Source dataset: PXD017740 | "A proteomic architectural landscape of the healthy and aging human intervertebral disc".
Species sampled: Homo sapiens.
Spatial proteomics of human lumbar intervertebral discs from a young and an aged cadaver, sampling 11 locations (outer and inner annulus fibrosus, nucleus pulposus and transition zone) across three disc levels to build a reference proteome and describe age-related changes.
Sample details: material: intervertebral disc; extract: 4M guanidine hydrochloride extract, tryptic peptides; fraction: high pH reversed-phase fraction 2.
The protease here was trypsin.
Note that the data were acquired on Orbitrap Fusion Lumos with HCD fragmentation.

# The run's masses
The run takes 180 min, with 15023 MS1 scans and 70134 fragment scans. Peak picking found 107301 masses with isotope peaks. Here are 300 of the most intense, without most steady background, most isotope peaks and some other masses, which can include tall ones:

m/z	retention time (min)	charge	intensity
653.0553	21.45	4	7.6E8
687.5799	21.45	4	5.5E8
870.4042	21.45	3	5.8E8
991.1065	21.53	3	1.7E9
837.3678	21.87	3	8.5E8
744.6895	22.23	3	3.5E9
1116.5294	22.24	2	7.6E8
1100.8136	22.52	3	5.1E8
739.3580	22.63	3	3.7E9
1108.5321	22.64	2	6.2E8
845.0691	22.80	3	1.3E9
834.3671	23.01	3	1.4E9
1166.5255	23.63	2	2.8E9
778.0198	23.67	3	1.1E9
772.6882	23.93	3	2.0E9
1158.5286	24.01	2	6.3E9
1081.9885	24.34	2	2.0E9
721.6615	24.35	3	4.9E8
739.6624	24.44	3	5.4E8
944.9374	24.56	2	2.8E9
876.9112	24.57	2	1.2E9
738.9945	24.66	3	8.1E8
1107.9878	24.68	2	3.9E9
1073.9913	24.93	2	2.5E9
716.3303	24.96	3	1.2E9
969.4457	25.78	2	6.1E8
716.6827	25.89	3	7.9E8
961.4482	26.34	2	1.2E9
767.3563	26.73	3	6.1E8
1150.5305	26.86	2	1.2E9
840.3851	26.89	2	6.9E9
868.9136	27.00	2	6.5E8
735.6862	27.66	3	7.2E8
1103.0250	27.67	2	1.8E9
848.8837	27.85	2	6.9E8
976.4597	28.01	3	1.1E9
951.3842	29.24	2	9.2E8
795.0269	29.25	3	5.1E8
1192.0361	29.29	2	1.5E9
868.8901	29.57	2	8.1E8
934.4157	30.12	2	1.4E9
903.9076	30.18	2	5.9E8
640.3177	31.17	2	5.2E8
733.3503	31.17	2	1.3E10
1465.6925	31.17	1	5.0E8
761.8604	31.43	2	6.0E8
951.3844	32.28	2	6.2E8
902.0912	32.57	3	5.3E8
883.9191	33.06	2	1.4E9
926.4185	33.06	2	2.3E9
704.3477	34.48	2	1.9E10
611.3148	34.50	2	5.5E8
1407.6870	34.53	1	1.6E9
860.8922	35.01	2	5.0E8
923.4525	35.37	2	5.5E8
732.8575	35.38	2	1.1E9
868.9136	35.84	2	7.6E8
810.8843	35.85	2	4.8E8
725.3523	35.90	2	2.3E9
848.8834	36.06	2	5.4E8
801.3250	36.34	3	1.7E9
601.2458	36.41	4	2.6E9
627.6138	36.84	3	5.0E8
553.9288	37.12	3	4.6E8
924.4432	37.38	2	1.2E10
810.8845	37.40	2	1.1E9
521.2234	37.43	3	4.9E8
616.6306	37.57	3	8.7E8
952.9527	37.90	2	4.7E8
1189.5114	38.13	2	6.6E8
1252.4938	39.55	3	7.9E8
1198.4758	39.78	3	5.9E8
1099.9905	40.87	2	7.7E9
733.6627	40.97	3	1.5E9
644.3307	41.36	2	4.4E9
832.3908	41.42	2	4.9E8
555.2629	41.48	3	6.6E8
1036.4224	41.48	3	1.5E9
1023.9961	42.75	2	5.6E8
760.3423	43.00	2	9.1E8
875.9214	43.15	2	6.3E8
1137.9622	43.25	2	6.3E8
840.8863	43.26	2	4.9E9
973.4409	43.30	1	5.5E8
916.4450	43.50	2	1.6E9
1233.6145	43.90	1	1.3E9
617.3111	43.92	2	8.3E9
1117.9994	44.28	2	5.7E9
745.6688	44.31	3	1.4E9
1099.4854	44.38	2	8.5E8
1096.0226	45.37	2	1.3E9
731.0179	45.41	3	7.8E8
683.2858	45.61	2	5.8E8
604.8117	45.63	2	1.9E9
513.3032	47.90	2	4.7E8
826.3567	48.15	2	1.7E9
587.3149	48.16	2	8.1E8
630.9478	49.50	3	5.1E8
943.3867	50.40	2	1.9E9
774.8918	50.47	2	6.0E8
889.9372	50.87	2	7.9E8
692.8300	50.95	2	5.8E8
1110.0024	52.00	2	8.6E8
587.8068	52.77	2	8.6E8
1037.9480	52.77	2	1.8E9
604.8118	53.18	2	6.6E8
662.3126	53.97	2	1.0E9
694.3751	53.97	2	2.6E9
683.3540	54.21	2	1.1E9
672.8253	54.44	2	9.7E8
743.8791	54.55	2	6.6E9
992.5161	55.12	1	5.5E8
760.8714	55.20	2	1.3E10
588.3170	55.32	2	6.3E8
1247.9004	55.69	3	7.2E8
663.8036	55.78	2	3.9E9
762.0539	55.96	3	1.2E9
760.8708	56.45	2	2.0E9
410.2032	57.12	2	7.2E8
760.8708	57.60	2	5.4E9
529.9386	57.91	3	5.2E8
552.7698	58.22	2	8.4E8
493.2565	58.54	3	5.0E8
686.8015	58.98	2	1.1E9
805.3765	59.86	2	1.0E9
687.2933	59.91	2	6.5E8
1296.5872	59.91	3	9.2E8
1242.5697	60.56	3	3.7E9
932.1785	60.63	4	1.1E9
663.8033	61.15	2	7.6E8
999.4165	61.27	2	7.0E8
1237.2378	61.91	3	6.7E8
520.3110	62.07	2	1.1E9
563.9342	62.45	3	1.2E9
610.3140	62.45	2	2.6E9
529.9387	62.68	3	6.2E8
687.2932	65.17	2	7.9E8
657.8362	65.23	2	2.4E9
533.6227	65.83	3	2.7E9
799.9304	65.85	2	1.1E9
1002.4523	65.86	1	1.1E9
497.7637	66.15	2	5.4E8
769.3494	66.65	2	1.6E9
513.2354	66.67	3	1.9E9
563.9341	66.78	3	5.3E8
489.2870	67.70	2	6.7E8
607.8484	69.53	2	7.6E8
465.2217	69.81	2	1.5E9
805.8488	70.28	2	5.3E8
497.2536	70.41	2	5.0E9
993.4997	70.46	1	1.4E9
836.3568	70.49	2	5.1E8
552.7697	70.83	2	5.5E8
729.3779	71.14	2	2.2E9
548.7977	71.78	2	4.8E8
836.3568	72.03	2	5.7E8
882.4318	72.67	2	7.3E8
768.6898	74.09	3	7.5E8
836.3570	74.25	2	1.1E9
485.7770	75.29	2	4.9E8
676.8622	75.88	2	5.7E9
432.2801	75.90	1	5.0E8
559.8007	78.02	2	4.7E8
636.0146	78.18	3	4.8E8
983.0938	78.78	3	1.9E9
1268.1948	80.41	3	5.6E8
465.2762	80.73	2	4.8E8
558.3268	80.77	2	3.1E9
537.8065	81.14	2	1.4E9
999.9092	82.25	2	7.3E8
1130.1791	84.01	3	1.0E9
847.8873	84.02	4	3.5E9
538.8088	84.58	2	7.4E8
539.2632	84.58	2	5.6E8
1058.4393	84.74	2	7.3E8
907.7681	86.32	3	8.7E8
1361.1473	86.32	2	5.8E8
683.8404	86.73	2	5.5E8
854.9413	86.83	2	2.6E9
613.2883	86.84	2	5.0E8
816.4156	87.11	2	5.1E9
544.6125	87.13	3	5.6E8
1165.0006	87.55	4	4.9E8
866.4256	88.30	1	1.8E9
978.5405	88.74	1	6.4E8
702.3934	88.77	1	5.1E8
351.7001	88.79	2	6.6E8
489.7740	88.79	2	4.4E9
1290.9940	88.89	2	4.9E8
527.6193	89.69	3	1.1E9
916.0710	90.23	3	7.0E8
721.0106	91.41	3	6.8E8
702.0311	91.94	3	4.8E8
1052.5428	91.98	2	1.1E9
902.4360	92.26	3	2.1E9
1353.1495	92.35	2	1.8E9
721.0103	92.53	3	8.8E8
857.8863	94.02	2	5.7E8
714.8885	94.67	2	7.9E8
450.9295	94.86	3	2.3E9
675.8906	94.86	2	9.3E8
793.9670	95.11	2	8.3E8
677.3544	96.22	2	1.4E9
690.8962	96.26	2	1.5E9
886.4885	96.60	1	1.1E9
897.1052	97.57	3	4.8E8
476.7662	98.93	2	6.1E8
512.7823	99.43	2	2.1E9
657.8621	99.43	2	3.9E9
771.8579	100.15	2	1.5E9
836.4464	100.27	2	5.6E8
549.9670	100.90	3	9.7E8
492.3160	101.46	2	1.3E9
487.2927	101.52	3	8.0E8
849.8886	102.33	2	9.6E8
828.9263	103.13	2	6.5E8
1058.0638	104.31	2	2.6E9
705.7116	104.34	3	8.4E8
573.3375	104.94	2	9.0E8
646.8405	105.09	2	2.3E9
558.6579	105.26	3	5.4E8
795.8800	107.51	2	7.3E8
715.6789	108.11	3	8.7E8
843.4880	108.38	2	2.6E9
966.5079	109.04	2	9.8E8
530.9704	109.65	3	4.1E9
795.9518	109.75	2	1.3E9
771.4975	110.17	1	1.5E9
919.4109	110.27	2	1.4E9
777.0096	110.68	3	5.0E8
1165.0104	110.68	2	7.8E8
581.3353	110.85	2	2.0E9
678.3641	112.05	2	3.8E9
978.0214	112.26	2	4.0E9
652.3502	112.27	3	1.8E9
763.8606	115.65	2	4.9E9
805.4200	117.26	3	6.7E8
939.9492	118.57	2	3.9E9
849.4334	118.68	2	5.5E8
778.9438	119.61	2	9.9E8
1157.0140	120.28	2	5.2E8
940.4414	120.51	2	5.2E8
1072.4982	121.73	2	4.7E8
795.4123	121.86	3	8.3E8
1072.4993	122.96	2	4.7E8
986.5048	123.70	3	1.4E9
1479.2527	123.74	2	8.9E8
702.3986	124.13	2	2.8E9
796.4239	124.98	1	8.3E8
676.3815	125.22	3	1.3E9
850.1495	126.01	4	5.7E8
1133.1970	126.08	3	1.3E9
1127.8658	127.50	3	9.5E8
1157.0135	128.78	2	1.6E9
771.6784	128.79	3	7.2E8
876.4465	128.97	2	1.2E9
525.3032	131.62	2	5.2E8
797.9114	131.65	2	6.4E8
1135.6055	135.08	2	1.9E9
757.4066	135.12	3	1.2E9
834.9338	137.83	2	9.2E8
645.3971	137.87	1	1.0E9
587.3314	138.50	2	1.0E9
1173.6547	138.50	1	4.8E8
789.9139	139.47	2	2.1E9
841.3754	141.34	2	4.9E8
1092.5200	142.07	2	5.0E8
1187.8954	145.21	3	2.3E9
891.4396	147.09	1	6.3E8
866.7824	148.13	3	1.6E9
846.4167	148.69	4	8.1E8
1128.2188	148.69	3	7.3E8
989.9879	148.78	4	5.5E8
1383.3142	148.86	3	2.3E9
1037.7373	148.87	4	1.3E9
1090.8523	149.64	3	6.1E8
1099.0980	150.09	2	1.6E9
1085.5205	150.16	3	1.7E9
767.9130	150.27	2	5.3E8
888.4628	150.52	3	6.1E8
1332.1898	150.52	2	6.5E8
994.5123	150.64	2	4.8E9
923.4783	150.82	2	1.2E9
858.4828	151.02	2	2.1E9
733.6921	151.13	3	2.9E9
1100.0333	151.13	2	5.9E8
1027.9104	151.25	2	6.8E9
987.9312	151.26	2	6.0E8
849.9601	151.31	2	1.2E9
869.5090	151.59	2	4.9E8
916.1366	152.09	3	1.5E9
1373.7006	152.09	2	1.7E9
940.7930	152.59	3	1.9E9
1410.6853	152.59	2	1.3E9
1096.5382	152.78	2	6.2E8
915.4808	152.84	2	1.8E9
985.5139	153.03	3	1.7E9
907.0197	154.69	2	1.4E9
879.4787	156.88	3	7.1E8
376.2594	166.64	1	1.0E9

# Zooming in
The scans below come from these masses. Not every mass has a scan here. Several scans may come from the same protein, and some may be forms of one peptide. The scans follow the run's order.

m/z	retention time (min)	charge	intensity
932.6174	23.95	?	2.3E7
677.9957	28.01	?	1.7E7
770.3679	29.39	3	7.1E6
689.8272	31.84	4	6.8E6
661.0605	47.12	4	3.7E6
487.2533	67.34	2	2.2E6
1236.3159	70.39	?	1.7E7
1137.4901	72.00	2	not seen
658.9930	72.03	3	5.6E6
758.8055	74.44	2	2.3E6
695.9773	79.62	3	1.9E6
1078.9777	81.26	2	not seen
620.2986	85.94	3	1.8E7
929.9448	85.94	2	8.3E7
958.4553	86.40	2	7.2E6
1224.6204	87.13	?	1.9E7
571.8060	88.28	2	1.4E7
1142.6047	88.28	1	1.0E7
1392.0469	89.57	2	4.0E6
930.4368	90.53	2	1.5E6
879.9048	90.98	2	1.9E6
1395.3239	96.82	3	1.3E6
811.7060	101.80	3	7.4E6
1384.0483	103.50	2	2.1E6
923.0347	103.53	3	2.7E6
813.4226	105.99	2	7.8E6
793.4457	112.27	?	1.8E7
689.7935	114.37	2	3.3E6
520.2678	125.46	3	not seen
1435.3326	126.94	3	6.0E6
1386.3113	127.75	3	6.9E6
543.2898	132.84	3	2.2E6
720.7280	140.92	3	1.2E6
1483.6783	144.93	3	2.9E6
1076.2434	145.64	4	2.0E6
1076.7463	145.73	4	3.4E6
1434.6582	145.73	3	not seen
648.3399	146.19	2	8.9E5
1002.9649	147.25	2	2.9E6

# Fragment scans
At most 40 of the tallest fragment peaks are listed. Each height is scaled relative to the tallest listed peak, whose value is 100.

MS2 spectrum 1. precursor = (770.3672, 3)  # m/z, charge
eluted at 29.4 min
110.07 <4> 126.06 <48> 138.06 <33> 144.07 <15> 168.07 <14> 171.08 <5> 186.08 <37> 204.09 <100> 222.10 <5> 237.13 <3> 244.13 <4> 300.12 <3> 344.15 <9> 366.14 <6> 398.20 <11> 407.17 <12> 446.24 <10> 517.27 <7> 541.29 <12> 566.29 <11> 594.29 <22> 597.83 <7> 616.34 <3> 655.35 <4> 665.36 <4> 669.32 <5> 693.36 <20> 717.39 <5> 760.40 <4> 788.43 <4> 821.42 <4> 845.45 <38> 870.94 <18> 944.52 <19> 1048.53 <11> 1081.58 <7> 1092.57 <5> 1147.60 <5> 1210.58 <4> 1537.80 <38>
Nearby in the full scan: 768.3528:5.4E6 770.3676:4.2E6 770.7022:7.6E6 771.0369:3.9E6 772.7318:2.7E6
Fragment annotation: 110.07 immonium H; 138.06 ox HexNAc fragment; 144.07 ox HexNAc fragment; 168.07 ox HexNAc-2H2O; 186.08 ox HexNAc-H2O; 204.09 ox HexNAc; 237.13 internal HV; 344.15 b3; 366.14 ox HexHexNAc; 446.24 y4; 517.27 y5; 541.29 y11++; 566.29 a5; 594.29 b5; 597.83 y12++; 616.34 y6; 655.35 y13++; 665.36 a6; 693.36 b6; 717.39 y7; 788.43 y8; 821.42 b8; 845.45 y9; 870.94 Y1++; 944.52 y10; 1081.58 y11; 1092.57 b11; 1537.80 Y0
Possible peptides:
  VEDLHVGATVAPSSR + O-linked sugar of composition HexNAc3Hex1 (+771.291 Da) (site open) | 90%

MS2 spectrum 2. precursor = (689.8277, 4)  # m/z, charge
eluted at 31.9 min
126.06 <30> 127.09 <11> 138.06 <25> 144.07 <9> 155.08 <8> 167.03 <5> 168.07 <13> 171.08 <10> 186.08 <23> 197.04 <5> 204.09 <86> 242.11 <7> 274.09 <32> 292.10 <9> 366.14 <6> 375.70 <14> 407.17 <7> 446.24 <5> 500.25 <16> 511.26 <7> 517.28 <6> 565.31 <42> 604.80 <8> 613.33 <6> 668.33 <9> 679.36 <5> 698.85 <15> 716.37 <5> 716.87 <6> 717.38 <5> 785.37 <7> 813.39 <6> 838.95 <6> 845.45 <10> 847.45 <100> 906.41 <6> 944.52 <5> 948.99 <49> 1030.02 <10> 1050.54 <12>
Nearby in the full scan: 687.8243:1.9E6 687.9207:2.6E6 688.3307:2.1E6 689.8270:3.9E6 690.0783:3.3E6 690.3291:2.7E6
Fragment annotation: 138.06 ox HexNAc fragment; 144.07 ox HexNAc fragment; 168.07 ox HexNAc-2H2O; 186.08 ox HexNAc-H2O; 204.09 ox HexNAc; 242.11 b4-NH3++; 274.09 ox NeuAc-H2O; 292.10 ox NeuAc; 366.14 ox HexHexNAc; 375.70 b6++; 446.24 y4; 500.25 b4; 517.28 y5; 565.31 Y0+++; 613.33 b5; 717.38 y7; 845.45 y9; 847.45 Y0++; 944.52 y10; 948.99 Y1++
Possible peptides:
  RVEDLHVGATVAPSSR, carrying O-linked sugar of composition HexNAc3Hex1NeuAc1 (+1062.386 Da) at an undetermined site | 90%

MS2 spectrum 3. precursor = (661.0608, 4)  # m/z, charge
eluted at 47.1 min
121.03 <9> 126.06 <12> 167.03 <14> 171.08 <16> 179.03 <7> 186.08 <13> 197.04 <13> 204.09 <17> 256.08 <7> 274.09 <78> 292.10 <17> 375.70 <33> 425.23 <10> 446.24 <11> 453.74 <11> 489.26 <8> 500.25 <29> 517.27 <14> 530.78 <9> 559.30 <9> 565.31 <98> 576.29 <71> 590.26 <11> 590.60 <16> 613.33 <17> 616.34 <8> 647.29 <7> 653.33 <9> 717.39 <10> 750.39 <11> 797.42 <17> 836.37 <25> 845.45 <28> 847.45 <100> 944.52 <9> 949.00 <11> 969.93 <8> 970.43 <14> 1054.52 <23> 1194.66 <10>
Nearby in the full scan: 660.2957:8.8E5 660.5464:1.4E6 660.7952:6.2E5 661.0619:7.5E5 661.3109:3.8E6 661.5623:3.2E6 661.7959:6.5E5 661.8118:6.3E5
Fragment annotation: 186.08 ox HexNAc-H2O; 204.09 ox HexNAc; 274.09 ox NeuAc-H2O; 292.10 ox NeuAc; 375.70 b6++; 425.23 b7++; 446.24 y4; 453.74 b8++; 489.26 b9++; 500.25 b4; 517.27 y5; 530.78 b10-H2O++; 565.31 Y0+++; 613.33 b5; 616.34 y6; 717.39 y7; 750.39 b6; 845.45 y9; 847.45 Y0++; 944.52 y10; 949.00 Y1++; 1194.66 y12
Possible peptides:
  RVEDLHVGATVAPSSR with O-linked sugar of composition HexNAc1Hex1NeuAc2 (+947.323 Da) (unlocalised) | 90%

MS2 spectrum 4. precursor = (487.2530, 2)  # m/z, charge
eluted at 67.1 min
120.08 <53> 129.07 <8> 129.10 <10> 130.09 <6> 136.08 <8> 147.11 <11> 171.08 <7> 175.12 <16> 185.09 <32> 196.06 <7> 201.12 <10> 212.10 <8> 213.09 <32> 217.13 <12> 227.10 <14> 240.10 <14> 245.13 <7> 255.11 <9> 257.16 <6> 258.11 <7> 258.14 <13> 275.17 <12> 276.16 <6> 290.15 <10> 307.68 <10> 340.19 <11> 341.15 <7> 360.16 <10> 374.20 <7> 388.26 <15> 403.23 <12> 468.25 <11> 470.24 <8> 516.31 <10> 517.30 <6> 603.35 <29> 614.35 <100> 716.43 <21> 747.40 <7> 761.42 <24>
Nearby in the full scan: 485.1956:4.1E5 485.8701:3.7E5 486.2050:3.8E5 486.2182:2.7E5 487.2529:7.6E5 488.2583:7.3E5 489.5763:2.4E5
Fragment annotation: 120.08 immonium F; 129.10 y1-H2O; 130.09 y1-NH3; 147.11 y1; 185.09 a2; 213.09 b2; 217.13 internal PF-CO; 227.10 internal PE; 245.13 internal PF; 257.16 y2-H2O; 258.14 y2-NH3; 275.17 y2; 307.68 y5++; 340.19 internal PEI; 360.16 b3; 388.26 y3; 468.25 internal PEIQ; 517.30 y4; 614.35 y5; 761.42 y6
Possible peptides:
  DPFPEIQK | 99%

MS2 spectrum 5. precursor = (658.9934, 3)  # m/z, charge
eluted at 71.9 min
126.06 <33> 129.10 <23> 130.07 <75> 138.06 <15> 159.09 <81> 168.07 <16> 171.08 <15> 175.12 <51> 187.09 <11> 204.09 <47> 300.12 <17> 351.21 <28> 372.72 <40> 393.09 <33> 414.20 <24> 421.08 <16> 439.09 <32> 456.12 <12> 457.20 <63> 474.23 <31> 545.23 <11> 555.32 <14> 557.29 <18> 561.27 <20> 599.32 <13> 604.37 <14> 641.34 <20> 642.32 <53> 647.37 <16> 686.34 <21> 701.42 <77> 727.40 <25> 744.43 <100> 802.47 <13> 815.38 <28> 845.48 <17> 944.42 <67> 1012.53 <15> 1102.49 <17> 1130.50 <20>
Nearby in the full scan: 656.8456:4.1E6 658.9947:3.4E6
Fragment annotation: 129.10 y1-H2O; 159.09 immonium W; 372.72 y6++; 557.29 b5; 647.37 y5; 686.34 b6; 727.40 y6-NH3; 744.43 y6; 815.38 b7; 845.48 y7; 944.42 b8; 1130.50 b9
Possible peptides:
  KGEELEEEWTPTEK[+43.0058]VK | 35%
  KGEELEEEWTPTEKVK[+43.0058] | 5%
The fragments leave the site open.

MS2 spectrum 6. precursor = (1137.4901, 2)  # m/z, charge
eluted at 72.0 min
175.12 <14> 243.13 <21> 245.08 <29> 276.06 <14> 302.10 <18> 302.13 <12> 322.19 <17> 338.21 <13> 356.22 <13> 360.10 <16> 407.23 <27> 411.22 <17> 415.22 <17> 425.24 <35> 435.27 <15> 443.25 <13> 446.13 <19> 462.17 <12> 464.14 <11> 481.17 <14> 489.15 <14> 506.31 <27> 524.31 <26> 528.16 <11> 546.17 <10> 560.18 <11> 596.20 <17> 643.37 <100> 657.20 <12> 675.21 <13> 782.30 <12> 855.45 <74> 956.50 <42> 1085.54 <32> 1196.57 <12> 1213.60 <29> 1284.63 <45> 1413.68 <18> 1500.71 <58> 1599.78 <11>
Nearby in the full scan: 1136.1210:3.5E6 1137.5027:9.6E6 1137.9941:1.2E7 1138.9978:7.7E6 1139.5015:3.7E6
Fragment annotation: 175.12 y1; 245.08 internal ED; 302.10 b3; 322.19 y2; 360.10 internal DED; 435.27 y3; 489.15 internal EDED; 506.31 y4; 528.16 b5-H2O; 546.17 b5; 643.37 y5; 657.20 b6-H2O; 675.21 b6; 855.45 y7; 956.50 y8; 1085.54 y9; 1196.57 y10-NH3; 1213.60 y10; 1284.63 y11; 1413.68 y12; 1500.71 y13; 1599.78 y14
Possible peptides:
  GEDEDEVSEAQETPDHAIFR | 99%

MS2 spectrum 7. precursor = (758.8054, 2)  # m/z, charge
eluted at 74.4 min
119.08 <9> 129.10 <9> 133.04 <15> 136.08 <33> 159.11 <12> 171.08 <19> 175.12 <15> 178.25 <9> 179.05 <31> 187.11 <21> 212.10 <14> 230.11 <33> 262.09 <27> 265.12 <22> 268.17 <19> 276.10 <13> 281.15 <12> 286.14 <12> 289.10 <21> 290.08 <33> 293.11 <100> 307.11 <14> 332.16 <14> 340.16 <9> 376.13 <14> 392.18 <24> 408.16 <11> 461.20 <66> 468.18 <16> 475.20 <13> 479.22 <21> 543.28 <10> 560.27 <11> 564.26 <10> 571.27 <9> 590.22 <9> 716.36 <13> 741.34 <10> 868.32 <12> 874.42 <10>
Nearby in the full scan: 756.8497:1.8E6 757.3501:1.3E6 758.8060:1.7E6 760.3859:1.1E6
Fragment annotation: 133.04 immonium C(cam); 136.08 immonium Y; 179.05 y1; 212.10 internal GAT-H2O; 230.11 internal GAT; 262.09 b2; 286.14 internal DIG; 289.10 y2-H2O; 290.08 y2-NH3; 307.11 y2; 376.13 b3; 392.18 internal YDI; 408.16 y3; 475.20 b4; 590.22 b5; 868.32 b7
Possible peptides:
  TC[+57.0215]NVDYDIGATQC[+57.0215] | 99%

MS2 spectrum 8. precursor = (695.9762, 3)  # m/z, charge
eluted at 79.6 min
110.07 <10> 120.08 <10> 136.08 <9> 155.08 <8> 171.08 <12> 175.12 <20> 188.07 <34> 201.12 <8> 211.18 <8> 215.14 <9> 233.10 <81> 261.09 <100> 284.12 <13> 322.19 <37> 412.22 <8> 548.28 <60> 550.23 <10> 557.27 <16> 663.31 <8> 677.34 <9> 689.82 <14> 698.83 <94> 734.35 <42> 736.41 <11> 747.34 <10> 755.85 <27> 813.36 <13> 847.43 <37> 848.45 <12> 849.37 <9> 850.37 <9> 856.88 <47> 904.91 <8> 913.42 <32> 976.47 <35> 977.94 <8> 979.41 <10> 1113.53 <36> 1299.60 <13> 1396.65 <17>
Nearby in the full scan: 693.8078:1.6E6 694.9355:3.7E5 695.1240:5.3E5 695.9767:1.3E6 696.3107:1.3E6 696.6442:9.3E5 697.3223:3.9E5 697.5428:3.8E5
Fragment annotation: 110.07 immonium H; 120.08 immonium F; 155.08 internal PG; 175.12 y1; 201.12 internal IS; 233.10 a2; 261.09 b2; 284.12 internal PGE; 322.19 y2; 548.28 y4; 550.23 internal PGEHE; 557.27 y9++; 663.31 internal PGEHEL; 689.82 y12-H2O++; 698.83 y12++; 734.35 y6; 747.34 y13-NH3++; 755.85 y13++; 813.36 y14++; 847.43 y7; 856.88 y15++; 904.91 y16-NH3++; 913.42 y16++; 976.47 y8; 977.94 y17++; 1113.53 y9; 1299.60 y11; 1396.65 y12
Possible peptides:
  MEISDNPGEHELGEPEFR | 99%

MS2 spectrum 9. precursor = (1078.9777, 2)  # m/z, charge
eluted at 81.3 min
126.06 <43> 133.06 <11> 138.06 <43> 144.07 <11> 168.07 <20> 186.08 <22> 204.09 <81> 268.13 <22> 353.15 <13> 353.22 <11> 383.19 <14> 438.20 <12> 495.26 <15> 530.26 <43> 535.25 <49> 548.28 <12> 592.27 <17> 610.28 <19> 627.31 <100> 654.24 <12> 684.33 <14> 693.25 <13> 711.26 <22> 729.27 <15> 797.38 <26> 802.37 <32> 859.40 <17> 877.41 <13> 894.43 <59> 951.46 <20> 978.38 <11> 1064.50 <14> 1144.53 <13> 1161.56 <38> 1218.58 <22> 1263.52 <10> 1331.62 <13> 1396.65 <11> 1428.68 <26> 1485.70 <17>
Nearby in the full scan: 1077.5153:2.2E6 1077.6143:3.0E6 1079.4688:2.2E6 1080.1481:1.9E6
Fragment annotation: 548.28 y4; 1396.65 y12
Possible peptides:
  AMEISDNPGEHELGEPEFR | 60%

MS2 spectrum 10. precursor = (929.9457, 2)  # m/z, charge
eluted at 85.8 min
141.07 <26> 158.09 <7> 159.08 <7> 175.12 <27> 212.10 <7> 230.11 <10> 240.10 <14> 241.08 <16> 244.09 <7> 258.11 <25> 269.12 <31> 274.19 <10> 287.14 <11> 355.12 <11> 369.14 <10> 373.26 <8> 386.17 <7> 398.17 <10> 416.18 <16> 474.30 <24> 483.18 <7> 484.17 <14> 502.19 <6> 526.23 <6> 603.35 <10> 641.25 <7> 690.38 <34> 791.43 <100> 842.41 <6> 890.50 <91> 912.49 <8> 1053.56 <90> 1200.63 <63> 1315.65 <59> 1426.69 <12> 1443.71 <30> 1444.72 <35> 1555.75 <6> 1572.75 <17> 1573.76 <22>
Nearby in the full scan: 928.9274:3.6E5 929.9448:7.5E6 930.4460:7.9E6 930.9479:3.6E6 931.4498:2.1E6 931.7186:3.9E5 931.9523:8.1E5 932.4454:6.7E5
Fragment annotation: 141.07 b2-H2O; 158.09 y1-NH3; 159.08 b2; 175.12 y1; 212.10 internal TQ-H2O; 230.11 internal TQ; 240.10 internal QE-H2O; 244.09 internal QD; 258.11 internal QE; 269.12 b3-H2O; 274.19 y2; 287.14 b3; 373.26 y3; 386.17 internal QEQ; 398.17 b4-H2O; 416.18 b4; 474.30 y4; 526.23 b5-H2O; 603.35 y5; 641.25 b6-H2O; 690.38 y6; 791.43 y7; 890.50 y8; 1053.56 y9; 1200.63 y10; 1315.65 y11; 1426.69 y12-NH3; 1443.71 y12; 1444.72 y12 isotope; 1572.75 y13; 1573.76 y13 isotope
Possible peptides:
  GTQEQDFYVTSETVVR | 99%

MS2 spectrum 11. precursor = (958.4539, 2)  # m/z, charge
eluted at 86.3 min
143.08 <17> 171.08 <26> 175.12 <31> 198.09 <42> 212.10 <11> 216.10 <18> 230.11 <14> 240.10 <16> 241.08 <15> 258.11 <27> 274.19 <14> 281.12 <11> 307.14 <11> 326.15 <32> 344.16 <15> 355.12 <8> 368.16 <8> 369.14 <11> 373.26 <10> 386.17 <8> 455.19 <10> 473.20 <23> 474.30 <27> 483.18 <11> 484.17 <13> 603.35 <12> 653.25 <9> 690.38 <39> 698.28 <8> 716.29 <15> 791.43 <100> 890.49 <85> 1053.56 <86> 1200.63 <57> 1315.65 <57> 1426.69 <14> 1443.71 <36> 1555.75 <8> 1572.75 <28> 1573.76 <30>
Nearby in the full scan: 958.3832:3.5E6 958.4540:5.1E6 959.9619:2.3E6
Relative to scan 10, this peptide measures about 57.02 Da heavier. Recurring here: that scan's y6, y7, y8, y9, y10, y11, y12 and y13. Shifted by that mass: scan 10's b2 to 216.10, b3 to 344.16, b4 to 473.20.
Fragment annotation: 175.12 y1; 198.09 b2-H2O; 212.10 internal TQ-H2O; 216.10 b2; 230.11 internal TQ; 240.10 internal QE-H2O; 258.11 internal QE; 274.19 y2; 326.15 b3-H2O; 344.16 b3; 368.16 internal QEQ-H2O; 373.26 y3; 386.17 internal QEQ; 455.19 b4-H2O; 473.20 b4; 474.30 y4; 603.35 y5; 690.38 y6; 698.28 b6-H2O; 716.29 b6; 791.43 y7; 890.49 y8; 1053.56 y9; 1200.63 y10; 1315.65 y11; 1426.69 y12-NH3; 1443.71 y12; 1572.75 y13; 1573.76 y13 isotope
Possible peptides:
  [+57.0215]-GTQEQDFYVTSETVVR | 70%

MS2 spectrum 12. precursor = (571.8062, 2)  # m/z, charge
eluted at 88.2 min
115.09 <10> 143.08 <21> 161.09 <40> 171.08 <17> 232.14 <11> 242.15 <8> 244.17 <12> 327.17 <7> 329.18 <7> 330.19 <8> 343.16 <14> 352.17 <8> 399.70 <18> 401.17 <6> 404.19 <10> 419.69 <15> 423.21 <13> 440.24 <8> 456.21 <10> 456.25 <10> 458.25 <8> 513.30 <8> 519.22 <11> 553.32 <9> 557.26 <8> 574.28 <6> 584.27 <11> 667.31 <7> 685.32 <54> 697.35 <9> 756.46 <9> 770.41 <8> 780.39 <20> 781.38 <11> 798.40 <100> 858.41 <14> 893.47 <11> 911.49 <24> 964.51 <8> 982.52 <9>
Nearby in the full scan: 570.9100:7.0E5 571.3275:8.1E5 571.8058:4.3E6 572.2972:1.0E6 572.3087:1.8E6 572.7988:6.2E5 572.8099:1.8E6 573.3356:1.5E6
Fragment annotation: 143.08 y2-H2O; 161.09 y2; 242.15 internal QL; 327.17 internal PTQ; 456.21 internal PTQE; 557.26 b5; 584.27 internal PTQEQ; 667.31 b6-H2O; 685.32 b6; 697.35 internal PTQEQL; 770.41 a7; 780.39 b7-H2O; 781.38 b7-NH3; 798.40 b7; 893.47 b8-H2O; 911.49 b8; 964.51 b9-H2O; 982.52 b9
Possible peptides:
  TPTQEQLLAAA | 98%

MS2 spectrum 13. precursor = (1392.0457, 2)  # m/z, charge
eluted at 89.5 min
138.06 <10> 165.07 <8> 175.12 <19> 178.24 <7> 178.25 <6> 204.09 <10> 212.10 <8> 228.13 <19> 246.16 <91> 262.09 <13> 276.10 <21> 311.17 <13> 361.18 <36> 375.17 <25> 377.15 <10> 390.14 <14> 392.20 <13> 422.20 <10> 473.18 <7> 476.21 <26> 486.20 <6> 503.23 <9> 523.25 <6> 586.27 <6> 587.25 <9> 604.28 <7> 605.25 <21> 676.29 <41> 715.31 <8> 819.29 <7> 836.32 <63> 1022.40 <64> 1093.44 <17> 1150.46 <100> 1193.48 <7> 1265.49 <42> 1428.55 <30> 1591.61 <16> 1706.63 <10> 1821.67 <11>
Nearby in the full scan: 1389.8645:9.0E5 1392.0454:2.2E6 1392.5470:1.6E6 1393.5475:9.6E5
Fragment annotation: 175.12 y1; 228.13 b2; 246.16 y2; 262.09 internal NM[+15.9949]; 276.10 internal M[+15.9949]Q; 311.17 b3-CH4SO; 361.18 y3; 375.17 b3; 377.15 internal M[+15.9949]QT; 390.14 internal NM[+15.9949]Q; 476.21 y4; 486.20 b4-NH3; 503.23 b4; 586.27 b5-H2O; 587.25 b5-NH3; 604.28 b5; 605.25 y5; 676.29 y6; 715.31 b7-NH3; 819.29 y7-NH3; 836.32 y7; 1022.40 y8; 1093.44 y9; 1150.46 y10; 1265.49 y11; 1428.55 y12; 1591.61 y13; 1706.63 y14; 1821.67 y15
Possible peptides:
  LNM[+15.9949]QTGATEDDYYDGAWC[+57.0215]AEDDAR | 99%

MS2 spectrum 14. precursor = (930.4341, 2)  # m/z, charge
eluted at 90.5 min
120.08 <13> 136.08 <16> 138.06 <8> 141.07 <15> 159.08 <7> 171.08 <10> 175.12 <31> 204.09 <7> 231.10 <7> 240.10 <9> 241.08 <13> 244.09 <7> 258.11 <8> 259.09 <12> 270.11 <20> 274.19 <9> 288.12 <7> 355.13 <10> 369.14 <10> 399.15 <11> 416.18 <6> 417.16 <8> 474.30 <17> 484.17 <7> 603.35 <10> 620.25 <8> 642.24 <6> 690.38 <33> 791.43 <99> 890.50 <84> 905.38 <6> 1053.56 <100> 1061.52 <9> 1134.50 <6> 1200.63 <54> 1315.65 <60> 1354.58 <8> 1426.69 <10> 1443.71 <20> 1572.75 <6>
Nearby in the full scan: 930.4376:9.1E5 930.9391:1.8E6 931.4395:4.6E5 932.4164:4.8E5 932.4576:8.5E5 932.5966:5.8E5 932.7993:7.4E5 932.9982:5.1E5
Compared with scan 10, the neutral mass is about 0.98 Da heavier. Shared peaks include that scan's y6, y7, y8, y9, y10, y11, y12 and y13. Moved by the same mass: scan 10's b3 to 288.12, b4 to 417.16.
Fragment annotation: 120.08 immonium F; 136.08 immonium Y; 141.07 b2-H2O; 159.08 b2; 175.12 y1; 231.10 internal TQ[+0.9840]; 240.10 internal EQ-H2O; 241.08 internal Q[+0.9840]E-H2O; 244.09 internal QD; 258.11 internal EQ; 259.09 internal Q[+0.9840]E; 270.11 b3-H2O; 274.19 y2; 288.12 b3; 399.15 b4-H2O; 417.16 b4; 474.30 y4; 603.35 y5; 642.24 b6-H2O; 690.38 y6; 791.43 y7; 890.50 y8; 1053.56 y9; 1200.63 y10; 1315.65 y11; 1426.69 y12-NH3; 1443.71 y12; 1572.75 y13
Possible peptides:
  GTQ[+0.9840]EQDFYVTSETVVR | 99%

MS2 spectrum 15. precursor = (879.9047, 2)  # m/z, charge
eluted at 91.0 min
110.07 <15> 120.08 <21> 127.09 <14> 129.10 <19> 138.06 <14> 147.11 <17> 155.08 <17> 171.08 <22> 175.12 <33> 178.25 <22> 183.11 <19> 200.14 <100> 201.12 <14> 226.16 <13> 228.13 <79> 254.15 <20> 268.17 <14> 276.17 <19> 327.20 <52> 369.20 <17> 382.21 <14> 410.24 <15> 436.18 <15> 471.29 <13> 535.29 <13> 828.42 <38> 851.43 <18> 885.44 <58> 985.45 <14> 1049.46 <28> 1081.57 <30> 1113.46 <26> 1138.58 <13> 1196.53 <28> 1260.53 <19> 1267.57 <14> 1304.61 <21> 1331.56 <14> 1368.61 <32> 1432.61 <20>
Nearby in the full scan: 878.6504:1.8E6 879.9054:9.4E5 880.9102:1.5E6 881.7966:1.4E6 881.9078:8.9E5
Fragment annotation: 120.08 immonium F; 129.10 y1-H2O; 147.11 y1; 200.14 a2; 228.13 b2; 327.20 b3; 410.24 b4-H2O; 471.29 y4-CH4SO; 535.29 y4; 1049.46 y9-CH4SO; 1113.46 y9; 1196.53 y10-CH4SO; 1260.53 y10; 1267.57 y11-CH4SO; 1331.56 y11; 1368.61 y12-CH4SO; 1432.61 y12
Possible peptides:
  NLVTAFSNM[+15.9949]DDM[+15.9949]LQK | 99%

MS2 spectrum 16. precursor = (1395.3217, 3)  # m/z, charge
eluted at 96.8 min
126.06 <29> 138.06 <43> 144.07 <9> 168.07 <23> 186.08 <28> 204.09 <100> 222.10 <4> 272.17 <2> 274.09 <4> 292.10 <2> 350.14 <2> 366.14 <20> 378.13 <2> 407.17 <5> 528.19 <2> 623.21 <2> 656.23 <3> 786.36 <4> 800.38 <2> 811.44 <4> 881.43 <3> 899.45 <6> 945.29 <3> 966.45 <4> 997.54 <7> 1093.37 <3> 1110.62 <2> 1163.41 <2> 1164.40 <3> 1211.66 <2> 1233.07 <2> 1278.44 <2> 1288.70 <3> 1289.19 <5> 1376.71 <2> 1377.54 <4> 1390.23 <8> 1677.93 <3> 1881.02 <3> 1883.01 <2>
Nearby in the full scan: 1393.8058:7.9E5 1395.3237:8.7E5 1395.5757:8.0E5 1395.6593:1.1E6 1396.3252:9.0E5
Fragment annotation: 138.06 ox HexNAc fragment; 144.07 ox HexNAc fragment; 168.07 ox HexNAc-2H2O; 186.08 ox HexNAc-H2O; 204.09 ox HexNAc; 366.14 ox HexHexNAc; 528.19 ox Hex2HexNAc; 786.36 b8; 811.44 y8; 899.45 b9; 997.54 y10; 1110.62 y11; 1288.70 Y0++; 1289.19 Y0++ isotope; 1390.23 Y1++; 1677.93 y17
Possible peptides:
  GVVTDEQGIPIANATISVSGINHGVK with an N-glycan of about 1607 Da, composition not settled, taking the precursor as the M+1 isotope peak | 90%

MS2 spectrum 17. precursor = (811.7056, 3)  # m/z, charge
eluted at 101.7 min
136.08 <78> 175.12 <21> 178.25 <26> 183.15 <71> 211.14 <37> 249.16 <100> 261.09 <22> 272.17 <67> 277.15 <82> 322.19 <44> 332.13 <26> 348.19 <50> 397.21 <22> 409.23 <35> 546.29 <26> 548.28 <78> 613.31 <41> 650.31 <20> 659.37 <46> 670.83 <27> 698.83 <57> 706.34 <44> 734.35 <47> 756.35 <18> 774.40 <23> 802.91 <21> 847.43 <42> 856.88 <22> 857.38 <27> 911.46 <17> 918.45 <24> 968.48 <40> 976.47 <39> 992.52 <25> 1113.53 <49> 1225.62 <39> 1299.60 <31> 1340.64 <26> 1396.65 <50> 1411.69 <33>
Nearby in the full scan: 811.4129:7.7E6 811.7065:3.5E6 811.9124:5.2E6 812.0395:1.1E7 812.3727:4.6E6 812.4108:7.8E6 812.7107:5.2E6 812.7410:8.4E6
Against scan 8, the neutral mass is about 347.19 Da heavier. Recurring here: scan 8's y6, y7, y8, y9, y11, y12, y12++ and y15++.
Fragment annotation: 136.08 immonium Y; 175.12 y1; 249.16 a2; 261.09 internal ME; 277.15 b2; 322.19 y2; 332.13 internal AME; 348.19 b3; 397.21 internal LGEP; 548.28 y4; 698.83 y12++; 734.35 y6; 847.43 y7; 856.88 y15++; 857.38 y15++ isotope; 976.47 y8; 1113.53 y9; 1299.60 y11; 1396.65 y12
Possible peptides:
  IYAMEISDNPGEHELGEPEFR | 99%

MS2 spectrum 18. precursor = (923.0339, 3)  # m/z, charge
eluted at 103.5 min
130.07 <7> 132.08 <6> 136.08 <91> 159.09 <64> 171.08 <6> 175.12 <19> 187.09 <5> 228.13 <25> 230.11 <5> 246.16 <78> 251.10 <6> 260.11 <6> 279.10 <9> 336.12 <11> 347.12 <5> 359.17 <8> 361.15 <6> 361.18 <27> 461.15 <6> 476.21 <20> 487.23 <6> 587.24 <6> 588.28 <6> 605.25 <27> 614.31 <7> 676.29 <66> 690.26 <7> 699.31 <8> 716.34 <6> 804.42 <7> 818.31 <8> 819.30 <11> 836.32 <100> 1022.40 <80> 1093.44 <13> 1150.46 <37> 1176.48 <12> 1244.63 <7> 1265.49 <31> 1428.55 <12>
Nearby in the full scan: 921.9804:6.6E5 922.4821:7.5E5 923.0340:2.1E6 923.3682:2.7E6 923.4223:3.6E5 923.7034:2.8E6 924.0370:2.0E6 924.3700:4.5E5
Compared with scan 13, the neutral mass is about 16.00 Da lighter. The peaks in common include that scan's y5, y6, y7, y8, y9, y10, y11 and y12. Moved by the same mass: that scan's b3 to 359.17, b4 to 487.23, b5 to 588.28.
Fragment annotation: 136.08 immonium Y; 159.09 immonium W; 175.12 y1; 228.13 b2; 230.11 internal QT; 246.16 y2; 251.10 internal DY-CO; 260.11 internal MQ; 279.10 internal DY; 336.12 internal YDG; 347.12 internal WC[+57.0215]; 359.17 b3; 361.15 internal MQT; 361.18 y3; 461.15 internal TEDD; 476.21 y4; 487.23 b4; 587.24 y5-H2O; 588.28 b5; 605.25 y5; 676.29 y6; 699.31 b7-NH3; 716.34 b7; 818.31 y7-H2O; 819.30 y7-NH3; 836.32 y7; 1022.40 y8; 1093.44 y9; 1150.46 y10; 1176.48 b11; 1265.49 y11; 1428.55 y12
Possible peptides:
  LNMQTGATEDDYYDGAWC[+57.0215]AEDDAR | 99%

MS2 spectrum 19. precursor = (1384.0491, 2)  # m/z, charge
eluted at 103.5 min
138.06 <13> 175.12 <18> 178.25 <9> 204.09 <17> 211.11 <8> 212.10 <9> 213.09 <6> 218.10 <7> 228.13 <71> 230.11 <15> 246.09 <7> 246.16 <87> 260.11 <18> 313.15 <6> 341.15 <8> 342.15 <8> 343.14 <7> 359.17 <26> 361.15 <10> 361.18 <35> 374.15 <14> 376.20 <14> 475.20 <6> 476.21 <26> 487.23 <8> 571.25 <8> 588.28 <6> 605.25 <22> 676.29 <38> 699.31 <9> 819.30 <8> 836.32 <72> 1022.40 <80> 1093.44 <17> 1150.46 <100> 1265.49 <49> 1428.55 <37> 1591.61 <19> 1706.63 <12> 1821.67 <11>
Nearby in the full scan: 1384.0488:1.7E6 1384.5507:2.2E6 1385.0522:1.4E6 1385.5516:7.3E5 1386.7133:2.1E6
The same neutral mass as scan 18, at another charge and at about the same time. Shared peaks include that scan's y5, y6, y7, y8, y9, y10, y11 and y12.
Fragment annotation: 175.12 y1; 211.11 b2-NH3; 212.10 internal QT-H2O; 218.10 internal NM-CO; 228.13 b2; 230.11 internal QT; 246.09 internal NM; 246.16 y2; 260.11 internal MQ; 342.15 b3-NH3; 343.14 internal MQT-H2O; 359.17 b3; 361.15 internal MQT; 361.18 y3; 374.15 internal NMQ; 475.20 internal NMQT; 476.21 y4; 487.23 b4; 571.25 b5-NH3; 588.28 b5; 605.25 y5; 676.29 y6; 699.31 b7-NH3; 819.30 y7-NH3; 836.32 y7; 1022.40 y8; 1093.44 y9; 1150.46 y10; 1265.49 y11; 1428.55 y12; 1591.61 y13; 1706.63 y14; 1821.67 y15
Possible peptides:
  LNMQTGATEDDYYDGAWC[+57.0215]AEDDAR | 99%

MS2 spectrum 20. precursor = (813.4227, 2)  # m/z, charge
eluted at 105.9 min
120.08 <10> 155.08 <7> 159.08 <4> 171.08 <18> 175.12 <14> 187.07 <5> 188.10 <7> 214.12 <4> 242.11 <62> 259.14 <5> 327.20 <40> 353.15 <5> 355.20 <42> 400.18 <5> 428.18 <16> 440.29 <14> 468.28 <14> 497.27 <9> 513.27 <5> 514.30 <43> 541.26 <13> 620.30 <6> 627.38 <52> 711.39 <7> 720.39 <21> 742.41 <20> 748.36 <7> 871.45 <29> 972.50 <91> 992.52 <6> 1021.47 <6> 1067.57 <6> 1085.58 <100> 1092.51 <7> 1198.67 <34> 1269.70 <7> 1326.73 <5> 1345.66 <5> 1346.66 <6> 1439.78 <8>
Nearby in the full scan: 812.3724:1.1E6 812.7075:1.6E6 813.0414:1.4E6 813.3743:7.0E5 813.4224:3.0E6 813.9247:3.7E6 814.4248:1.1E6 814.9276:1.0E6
Fragment annotation: 159.08 a2; 171.08 internal P[+15.9949]G; 175.12 y1; 187.07 b2; 242.11 internal P[+15.9949]GA; 355.20 internal P[+15.9949]GAI; 400.18 a5; 428.18 b5; 468.28 internal P[+15.9949]GAIL; 497.27 y4-NH3; 513.27 a6; 514.30 y4; 541.26 b6; 627.38 y5; 711.39 y13-H2O++; 720.39 y13++; 742.41 y6; 871.45 y7; 972.50 y8; 1067.57 y9-H2O; 1085.58 y9; 1198.67 y10; 1269.70 y11; 1326.73 y12; 1439.78 y13
Possible peptides:
  GEP[+15.9949]GAILTEDIPLER | 90%

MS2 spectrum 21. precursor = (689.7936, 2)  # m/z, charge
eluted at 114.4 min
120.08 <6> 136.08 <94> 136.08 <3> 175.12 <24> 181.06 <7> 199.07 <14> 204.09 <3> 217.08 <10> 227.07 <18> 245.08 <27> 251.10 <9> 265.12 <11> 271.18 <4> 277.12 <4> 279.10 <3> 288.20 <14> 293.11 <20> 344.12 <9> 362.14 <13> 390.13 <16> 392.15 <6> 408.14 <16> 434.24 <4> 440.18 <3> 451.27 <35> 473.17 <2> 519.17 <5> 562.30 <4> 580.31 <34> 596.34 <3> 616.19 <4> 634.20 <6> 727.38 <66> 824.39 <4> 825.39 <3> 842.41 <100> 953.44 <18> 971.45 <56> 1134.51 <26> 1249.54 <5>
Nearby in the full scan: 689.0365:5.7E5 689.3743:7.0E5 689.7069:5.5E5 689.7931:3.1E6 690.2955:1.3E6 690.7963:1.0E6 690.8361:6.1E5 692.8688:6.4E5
Fragment annotation: 120.08 immonium F; 136.08 immonium Y; 175.12 y1; 217.08 a2; 227.07 b2-H2O; 245.08 b2; 251.10 internal DY-CO; 265.12 internal YE-CO; 271.18 y2-NH3; 277.12 internal FE; 279.10 internal DY; 288.20 y2; 293.11 internal YE; 390.13 b3-H2O; 392.15 internal EDF; 408.14 b3; 434.24 y3-NH3; 440.18 internal FEY; 451.27 y3; 519.17 b4-H2O; 562.30 y4-H2O; 580.31 y4; 634.20 b5-H2O; 727.38 y5; 824.39 y6-H2O; 825.39 y6-NH3; 842.41 y6; 953.44 y7-H2O; 971.45 y7; 1134.51 y8; 1249.54 y9
Possible peptides:
  EDYEDFEYIR | 99%

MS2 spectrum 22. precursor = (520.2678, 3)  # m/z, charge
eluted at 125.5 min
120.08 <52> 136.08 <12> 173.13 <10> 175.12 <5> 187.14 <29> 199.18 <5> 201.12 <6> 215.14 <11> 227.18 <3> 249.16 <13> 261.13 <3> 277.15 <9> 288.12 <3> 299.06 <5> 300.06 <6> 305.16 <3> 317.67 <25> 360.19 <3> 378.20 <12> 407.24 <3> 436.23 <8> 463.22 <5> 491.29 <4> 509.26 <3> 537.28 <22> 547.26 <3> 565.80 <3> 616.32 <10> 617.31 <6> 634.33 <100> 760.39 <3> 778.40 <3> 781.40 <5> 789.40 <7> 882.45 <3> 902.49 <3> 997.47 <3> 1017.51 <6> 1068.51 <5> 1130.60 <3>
Fragment annotation: 120.08 immonium F; 136.08 immonium Y; 175.12 y1; 187.14 a2; 215.14 b2; 249.16 internal LY-CO; 277.15 internal LY; 288.12 internal ADT; 305.16 y2-NH3; 317.67 y5++; 360.19 b3-H2O; 378.20 b3; 436.23 y3; 463.22 internal YLAD; 491.29 b4; 537.28 y4; 616.32 y5-H2O; 617.31 y5-NH3; 634.33 y5; 760.39 b7-H2O; 778.40 b7; 781.40 y6; 882.45 y7; 997.47 y8; 1068.51 y9
Possible peptides:
  TLYLADTFPTNFR | 99%

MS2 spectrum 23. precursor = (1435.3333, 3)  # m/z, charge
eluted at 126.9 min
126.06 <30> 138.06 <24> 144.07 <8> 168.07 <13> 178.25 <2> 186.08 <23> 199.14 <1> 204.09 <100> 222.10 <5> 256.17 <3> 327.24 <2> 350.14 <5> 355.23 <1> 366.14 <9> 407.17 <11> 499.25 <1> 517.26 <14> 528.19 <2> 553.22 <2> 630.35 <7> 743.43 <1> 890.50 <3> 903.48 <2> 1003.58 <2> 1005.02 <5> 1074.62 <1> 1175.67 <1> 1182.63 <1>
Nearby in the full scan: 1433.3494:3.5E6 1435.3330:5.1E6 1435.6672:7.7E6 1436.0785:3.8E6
Fragment annotation: no ion series assigned
Possible peptides: unassigned

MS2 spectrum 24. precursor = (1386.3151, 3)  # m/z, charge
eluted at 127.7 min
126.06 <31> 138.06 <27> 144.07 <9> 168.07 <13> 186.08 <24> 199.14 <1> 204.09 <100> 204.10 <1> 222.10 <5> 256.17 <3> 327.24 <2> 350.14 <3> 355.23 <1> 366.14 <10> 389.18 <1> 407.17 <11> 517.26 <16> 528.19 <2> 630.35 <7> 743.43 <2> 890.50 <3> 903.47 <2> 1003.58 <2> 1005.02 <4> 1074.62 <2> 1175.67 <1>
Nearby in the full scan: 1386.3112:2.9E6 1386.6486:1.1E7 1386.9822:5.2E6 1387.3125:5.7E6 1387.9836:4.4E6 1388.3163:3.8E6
Fragment annotation: no ion series assigned
Possible peptides: no reliable match

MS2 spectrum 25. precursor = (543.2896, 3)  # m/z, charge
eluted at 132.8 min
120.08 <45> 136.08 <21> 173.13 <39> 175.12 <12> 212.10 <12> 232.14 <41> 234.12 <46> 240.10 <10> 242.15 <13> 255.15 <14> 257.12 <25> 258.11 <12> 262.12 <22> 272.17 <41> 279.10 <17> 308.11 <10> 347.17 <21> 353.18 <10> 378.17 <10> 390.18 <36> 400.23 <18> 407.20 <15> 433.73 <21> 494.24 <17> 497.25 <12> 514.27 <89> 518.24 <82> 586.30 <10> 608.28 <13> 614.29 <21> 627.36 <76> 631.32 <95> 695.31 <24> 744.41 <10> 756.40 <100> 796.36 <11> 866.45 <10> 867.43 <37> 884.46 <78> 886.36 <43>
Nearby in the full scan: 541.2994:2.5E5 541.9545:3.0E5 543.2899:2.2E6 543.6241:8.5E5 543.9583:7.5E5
Fragment annotation: 120.08 immonium F; 175.12 y1; 234.12 a2; 240.10 internal QE-H2O; 242.15 internal QL; 255.15 y2-NH3; 257.12 internal QQ; 258.11 internal QE; 262.12 b2; 272.17 y2; 390.18 b3; 400.23 y3; 433.73 y7-H2O++; 497.25 y4-NH3; 514.27 y4; 518.24 b4; 614.29 b5-NH3; 627.36 y5; 631.32 b5; 744.41 b6; 756.40 y6; 866.45 y7-H2O; 867.43 y7-NH3; 884.46 y7
Possible peptides:
  [+57.0215]-GFQQLLQELNQPR | 70%

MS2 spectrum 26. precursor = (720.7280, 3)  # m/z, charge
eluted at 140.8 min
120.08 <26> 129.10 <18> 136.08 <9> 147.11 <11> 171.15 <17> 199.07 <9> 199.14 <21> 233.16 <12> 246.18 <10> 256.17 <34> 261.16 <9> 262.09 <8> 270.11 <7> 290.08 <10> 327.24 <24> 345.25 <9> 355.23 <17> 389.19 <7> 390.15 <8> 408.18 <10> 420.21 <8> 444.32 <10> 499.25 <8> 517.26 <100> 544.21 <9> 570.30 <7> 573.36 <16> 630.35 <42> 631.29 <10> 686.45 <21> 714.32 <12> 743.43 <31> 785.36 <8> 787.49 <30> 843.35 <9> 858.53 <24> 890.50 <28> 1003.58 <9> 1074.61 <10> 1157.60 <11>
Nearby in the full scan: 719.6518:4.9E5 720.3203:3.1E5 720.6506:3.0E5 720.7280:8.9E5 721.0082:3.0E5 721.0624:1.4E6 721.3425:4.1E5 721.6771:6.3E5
Fragment annotation: 120.08 immonium F; 129.10 y1-H2O; 136.08 immonium Y; 147.11 y1; 171.15 a2; 199.14 b2; 233.16 internal LF-CO; 256.17 b3; 261.16 internal LF; 327.24 a4; 355.23 b4; 389.19 internal PYQ; 420.21 y4; 499.25 y5-H2O; 517.26 y5; 630.35 y6; 631.29 internal PYQGNA; 743.43 y7; 890.50 y8; 1003.58 y9; 1074.61 y10; 1157.60 b12
Possible peptides:
  VVGVPYQGNATALFILPSEGK | 99%
Probable co-eluting peptide: C[+57.0215]EVM[+15.9949]HGIEDSEATLEVVVK [z=3] - 246.18 y2; 290.08 b2; 345.25 y3; 444.32 y4; 573.36 y5; 686.45 y6; 787.49 y7; 843.35 b7; 858.53 y8

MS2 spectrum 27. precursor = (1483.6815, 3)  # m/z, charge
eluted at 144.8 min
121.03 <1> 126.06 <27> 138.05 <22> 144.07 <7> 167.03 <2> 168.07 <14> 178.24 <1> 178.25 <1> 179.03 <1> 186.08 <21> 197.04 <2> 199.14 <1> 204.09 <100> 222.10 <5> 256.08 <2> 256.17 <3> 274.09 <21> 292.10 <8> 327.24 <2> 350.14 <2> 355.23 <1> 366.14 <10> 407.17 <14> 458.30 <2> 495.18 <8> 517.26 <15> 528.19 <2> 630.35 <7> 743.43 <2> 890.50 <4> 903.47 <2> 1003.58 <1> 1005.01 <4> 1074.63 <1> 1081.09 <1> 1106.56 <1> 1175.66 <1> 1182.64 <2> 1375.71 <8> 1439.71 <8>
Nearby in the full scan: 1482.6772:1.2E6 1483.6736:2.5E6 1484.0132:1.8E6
Fragment annotation: no ion series assigned
Possible peptides: no peptide assigned

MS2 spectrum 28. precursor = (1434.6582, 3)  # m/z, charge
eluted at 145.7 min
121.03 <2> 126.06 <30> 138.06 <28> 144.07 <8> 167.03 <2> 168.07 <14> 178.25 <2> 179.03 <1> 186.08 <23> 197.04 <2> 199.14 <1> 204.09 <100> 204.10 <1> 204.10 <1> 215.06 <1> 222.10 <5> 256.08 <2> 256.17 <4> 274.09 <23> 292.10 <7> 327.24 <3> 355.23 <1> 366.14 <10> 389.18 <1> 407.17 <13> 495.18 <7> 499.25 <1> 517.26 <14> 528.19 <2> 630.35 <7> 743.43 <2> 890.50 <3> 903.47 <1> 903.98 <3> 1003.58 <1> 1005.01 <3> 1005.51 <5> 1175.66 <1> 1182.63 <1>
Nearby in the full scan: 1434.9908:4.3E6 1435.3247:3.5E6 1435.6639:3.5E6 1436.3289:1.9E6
Fragment annotation: no ion series assigned
Possible peptides: no peptide assigned

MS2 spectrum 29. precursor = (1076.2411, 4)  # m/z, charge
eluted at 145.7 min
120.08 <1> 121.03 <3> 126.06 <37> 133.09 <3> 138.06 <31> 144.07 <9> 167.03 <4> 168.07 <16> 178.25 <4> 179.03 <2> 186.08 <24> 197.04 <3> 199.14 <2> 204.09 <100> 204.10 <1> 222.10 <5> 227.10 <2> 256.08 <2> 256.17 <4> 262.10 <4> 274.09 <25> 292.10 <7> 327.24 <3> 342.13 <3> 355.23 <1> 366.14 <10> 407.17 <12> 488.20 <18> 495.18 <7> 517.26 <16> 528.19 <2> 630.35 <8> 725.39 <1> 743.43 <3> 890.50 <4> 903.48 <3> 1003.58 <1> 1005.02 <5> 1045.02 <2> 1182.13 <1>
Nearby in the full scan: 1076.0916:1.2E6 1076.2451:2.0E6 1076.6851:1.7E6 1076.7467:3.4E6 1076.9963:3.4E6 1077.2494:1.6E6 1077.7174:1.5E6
Fragment annotation: no ion series assigned
Possible peptides: unidentified

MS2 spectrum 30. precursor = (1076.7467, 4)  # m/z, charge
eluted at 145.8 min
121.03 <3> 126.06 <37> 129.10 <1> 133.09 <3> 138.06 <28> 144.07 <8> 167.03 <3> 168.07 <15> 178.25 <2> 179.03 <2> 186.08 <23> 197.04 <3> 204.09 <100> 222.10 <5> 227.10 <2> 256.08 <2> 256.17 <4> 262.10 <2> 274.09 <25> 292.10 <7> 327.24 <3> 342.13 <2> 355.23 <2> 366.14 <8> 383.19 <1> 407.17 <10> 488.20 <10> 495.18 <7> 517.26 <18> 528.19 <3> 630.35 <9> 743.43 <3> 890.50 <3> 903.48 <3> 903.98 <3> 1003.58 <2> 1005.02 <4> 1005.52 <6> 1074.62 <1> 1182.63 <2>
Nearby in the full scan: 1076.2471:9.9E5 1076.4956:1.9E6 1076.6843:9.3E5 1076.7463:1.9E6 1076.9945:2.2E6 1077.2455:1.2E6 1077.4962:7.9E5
Fragment annotation: no ion series assigned
Possible peptides: unknown

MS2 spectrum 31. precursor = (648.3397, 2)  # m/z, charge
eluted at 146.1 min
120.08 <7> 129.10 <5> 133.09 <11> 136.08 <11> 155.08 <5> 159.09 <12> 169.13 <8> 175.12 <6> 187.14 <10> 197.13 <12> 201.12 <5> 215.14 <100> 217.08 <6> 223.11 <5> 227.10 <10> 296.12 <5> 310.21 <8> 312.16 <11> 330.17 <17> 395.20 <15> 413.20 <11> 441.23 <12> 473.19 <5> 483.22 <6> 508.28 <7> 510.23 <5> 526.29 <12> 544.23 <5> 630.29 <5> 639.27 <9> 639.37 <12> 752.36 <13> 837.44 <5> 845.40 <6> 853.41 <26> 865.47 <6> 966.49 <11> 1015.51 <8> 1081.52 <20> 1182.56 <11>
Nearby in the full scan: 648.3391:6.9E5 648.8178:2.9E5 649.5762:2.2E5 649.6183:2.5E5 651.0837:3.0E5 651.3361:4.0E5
Fragment annotation: 197.13 y2-H2O; 215.14 y2; 217.08 b2; 296.12 b3-H2O; 310.21 internal PVL; 312.16 internal LSE-H2O; 330.17 internal LSE; 413.20 b4; 441.23 y4; 508.28 b5-H2O; 526.29 b5; 639.37 internal PVLSEL; 837.44 b8-H2O; 865.47 y8-H2O
Possible peptides:
  DTPVLSELPEPV | 90%

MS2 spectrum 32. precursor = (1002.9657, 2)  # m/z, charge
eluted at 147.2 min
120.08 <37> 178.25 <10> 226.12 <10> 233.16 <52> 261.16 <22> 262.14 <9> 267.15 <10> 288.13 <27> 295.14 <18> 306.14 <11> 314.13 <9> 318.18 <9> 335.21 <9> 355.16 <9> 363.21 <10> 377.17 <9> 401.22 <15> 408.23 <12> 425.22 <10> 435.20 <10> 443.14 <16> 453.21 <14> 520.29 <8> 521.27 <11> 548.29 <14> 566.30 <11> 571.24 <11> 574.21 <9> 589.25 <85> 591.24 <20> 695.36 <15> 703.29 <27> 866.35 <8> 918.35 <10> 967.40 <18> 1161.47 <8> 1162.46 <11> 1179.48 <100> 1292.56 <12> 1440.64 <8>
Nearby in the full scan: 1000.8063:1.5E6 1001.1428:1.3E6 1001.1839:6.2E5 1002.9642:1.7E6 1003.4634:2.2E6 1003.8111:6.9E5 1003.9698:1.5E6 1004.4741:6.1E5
Fragment annotation: 120.08 immonium F; 233.16 a2; 261.16 b2; 262.14 y2; 267.15 internal FF-CO; 288.13 internal GTF-H2O; 295.14 internal FF; 306.14 internal GTF; 314.13 internal PDT; 318.18 b3; 377.17 y3; 401.22 b4-H2O; 408.23 internal FFI; 443.14 internal PDDD; 453.21 internal GTFF; 548.29 b5-H2O; 566.30 b5; 571.24 y5-H2O; 589.25 y5; 591.24 internal PDTYN; 695.36 b6-H2O; 703.29 y6; 866.35 y7; 967.40 y8; 1161.47 y10-H2O; 1162.46 y10-NH3; 1179.48 y10; 1292.56 y11
Possible peptides:
  FIGTFFIPDTYNPDDDK | 99%

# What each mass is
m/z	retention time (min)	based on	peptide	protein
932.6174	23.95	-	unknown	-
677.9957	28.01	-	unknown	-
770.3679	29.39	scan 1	VEDLHVGATVAPSSR with O-linked sugar of composition HexNAc3Hex1 (+771.291 Da) (unlocalised)	SERPINA5
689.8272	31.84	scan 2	RVEDLHVGATVAPSSR + O-linked sugar of composition HexNAc3Hex1NeuAc1 (+1062.386 Da) (site open)	SERPINA5
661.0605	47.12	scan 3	RVEDLHVGATVAPSSR, carrying O-linked sugar of composition HexNAc1Hex1NeuAc2 (+947.323 Da) at an undetermined site	SERPINA5
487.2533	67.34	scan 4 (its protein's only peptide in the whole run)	DPFPEIQK	HS3ST1 (rests on one peptide)
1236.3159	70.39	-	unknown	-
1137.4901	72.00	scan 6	GEDEDEVSEAQETPDHAIFR	AEBP1
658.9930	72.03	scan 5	KGEELEEEWTPTEK[+43.0058]VK (only a guess)	AEBP1, if the peptide is right
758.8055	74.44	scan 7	TC[+57.0215]NVDYDIGATQC[+57.0215]	AEBP1
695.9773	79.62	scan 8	MEISDNPGEHELGEPEFR	AEBP1
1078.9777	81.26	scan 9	AMEISDNPGEHELGEPEFR (uncertain)	AEBP1, if the peptide is right
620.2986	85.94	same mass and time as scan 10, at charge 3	GTQEQDFYVTSETVVR	SERPINA5
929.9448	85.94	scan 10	GTQEQDFYVTSETVVR	SERPINA5
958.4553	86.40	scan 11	[+57.0215]-GTQEQDFYVTSETVVR (uncertain)	SERPINA5, if the peptide is right
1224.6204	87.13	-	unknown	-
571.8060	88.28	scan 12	TPTQEQLLAAA	AEBP1
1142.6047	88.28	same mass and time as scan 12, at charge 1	TPTQEQLLAAA	AEBP1
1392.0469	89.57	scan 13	LNM[+15.9949]QTGATEDDYYDGAWC[+57.0215]AEDDAR	AEBP1
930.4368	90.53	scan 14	GTQ[+0.9840]EQDFYVTSETVVR	SERPINA5
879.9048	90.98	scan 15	NLVTAFSNM[+15.9949]DDM[+15.9949]LQK	COL15A1
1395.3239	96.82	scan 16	GVVTDEQGIPIANATISVSGINHGVK plus an N-glycan near 1607 Da; its composition is open, taking the precursor as the M+1 isotope peak	AEBP1
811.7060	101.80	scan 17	IYAMEISDNPGEHELGEPEFR	AEBP1
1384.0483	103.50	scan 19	LNMQTGATEDDYYDGAWC[+57.0215]AEDDAR	AEBP1
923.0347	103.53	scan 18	LNMQTGATEDDYYDGAWC[+57.0215]AEDDAR	AEBP1
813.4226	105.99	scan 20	GEP[+15.9949]GAILTEDIPLER	COL15A1
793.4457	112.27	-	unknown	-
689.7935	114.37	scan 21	EDYEDFEYIR	AEBP1
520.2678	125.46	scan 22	TLYLADTFPTNFR	SERPINA5
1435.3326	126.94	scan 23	unknown	-
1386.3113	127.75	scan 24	unknown	-
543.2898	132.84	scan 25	[+57.0215]-GFQQLLQELNQPR (uncertain)	SERPINA5, if the peptide is right
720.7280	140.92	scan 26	VVGVPYQGNATALFILPSEGK	SERPINA5
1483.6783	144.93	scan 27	unknown	-
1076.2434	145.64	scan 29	unknown	-
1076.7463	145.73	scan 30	unknown	-
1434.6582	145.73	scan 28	unknown	-
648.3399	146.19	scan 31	DTPVLSELPEPV	AEBP1
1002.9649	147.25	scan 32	FIGTFFIPDTYNPDDDK	SEMA3D

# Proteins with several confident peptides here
- Scans 1, 2, 3, 10, 14, 22 and 26: 5 peptides of Plasma serine protease inhibitor (SERPINA5, P05154). These scans cover residues 30-45, 151-163, 217-232 and 254-274 of its 406 residues. Scans 11 and 25 may belong here too.
- Scans 6, 7, 8, 12, 13, 16, 17, 18, 19, 21 and 31: 9 peptides of Adipocyte enhancer-binding protein 1 (AEBP1, Q8IUX7). These scans cover residues 242-251, 417-440, 504-515, 599-619, 778-788, 794-813, 910-935 and 966-978 of its 1158 residues. Scans 5 and 9 may belong here too.
- Scans 15 and 20: 2 peptides of Collagen alpha-1(XV) chain (COL15A1, P39059). These scans cover residues 862-876 and 1133-1147 of its 1388 residues.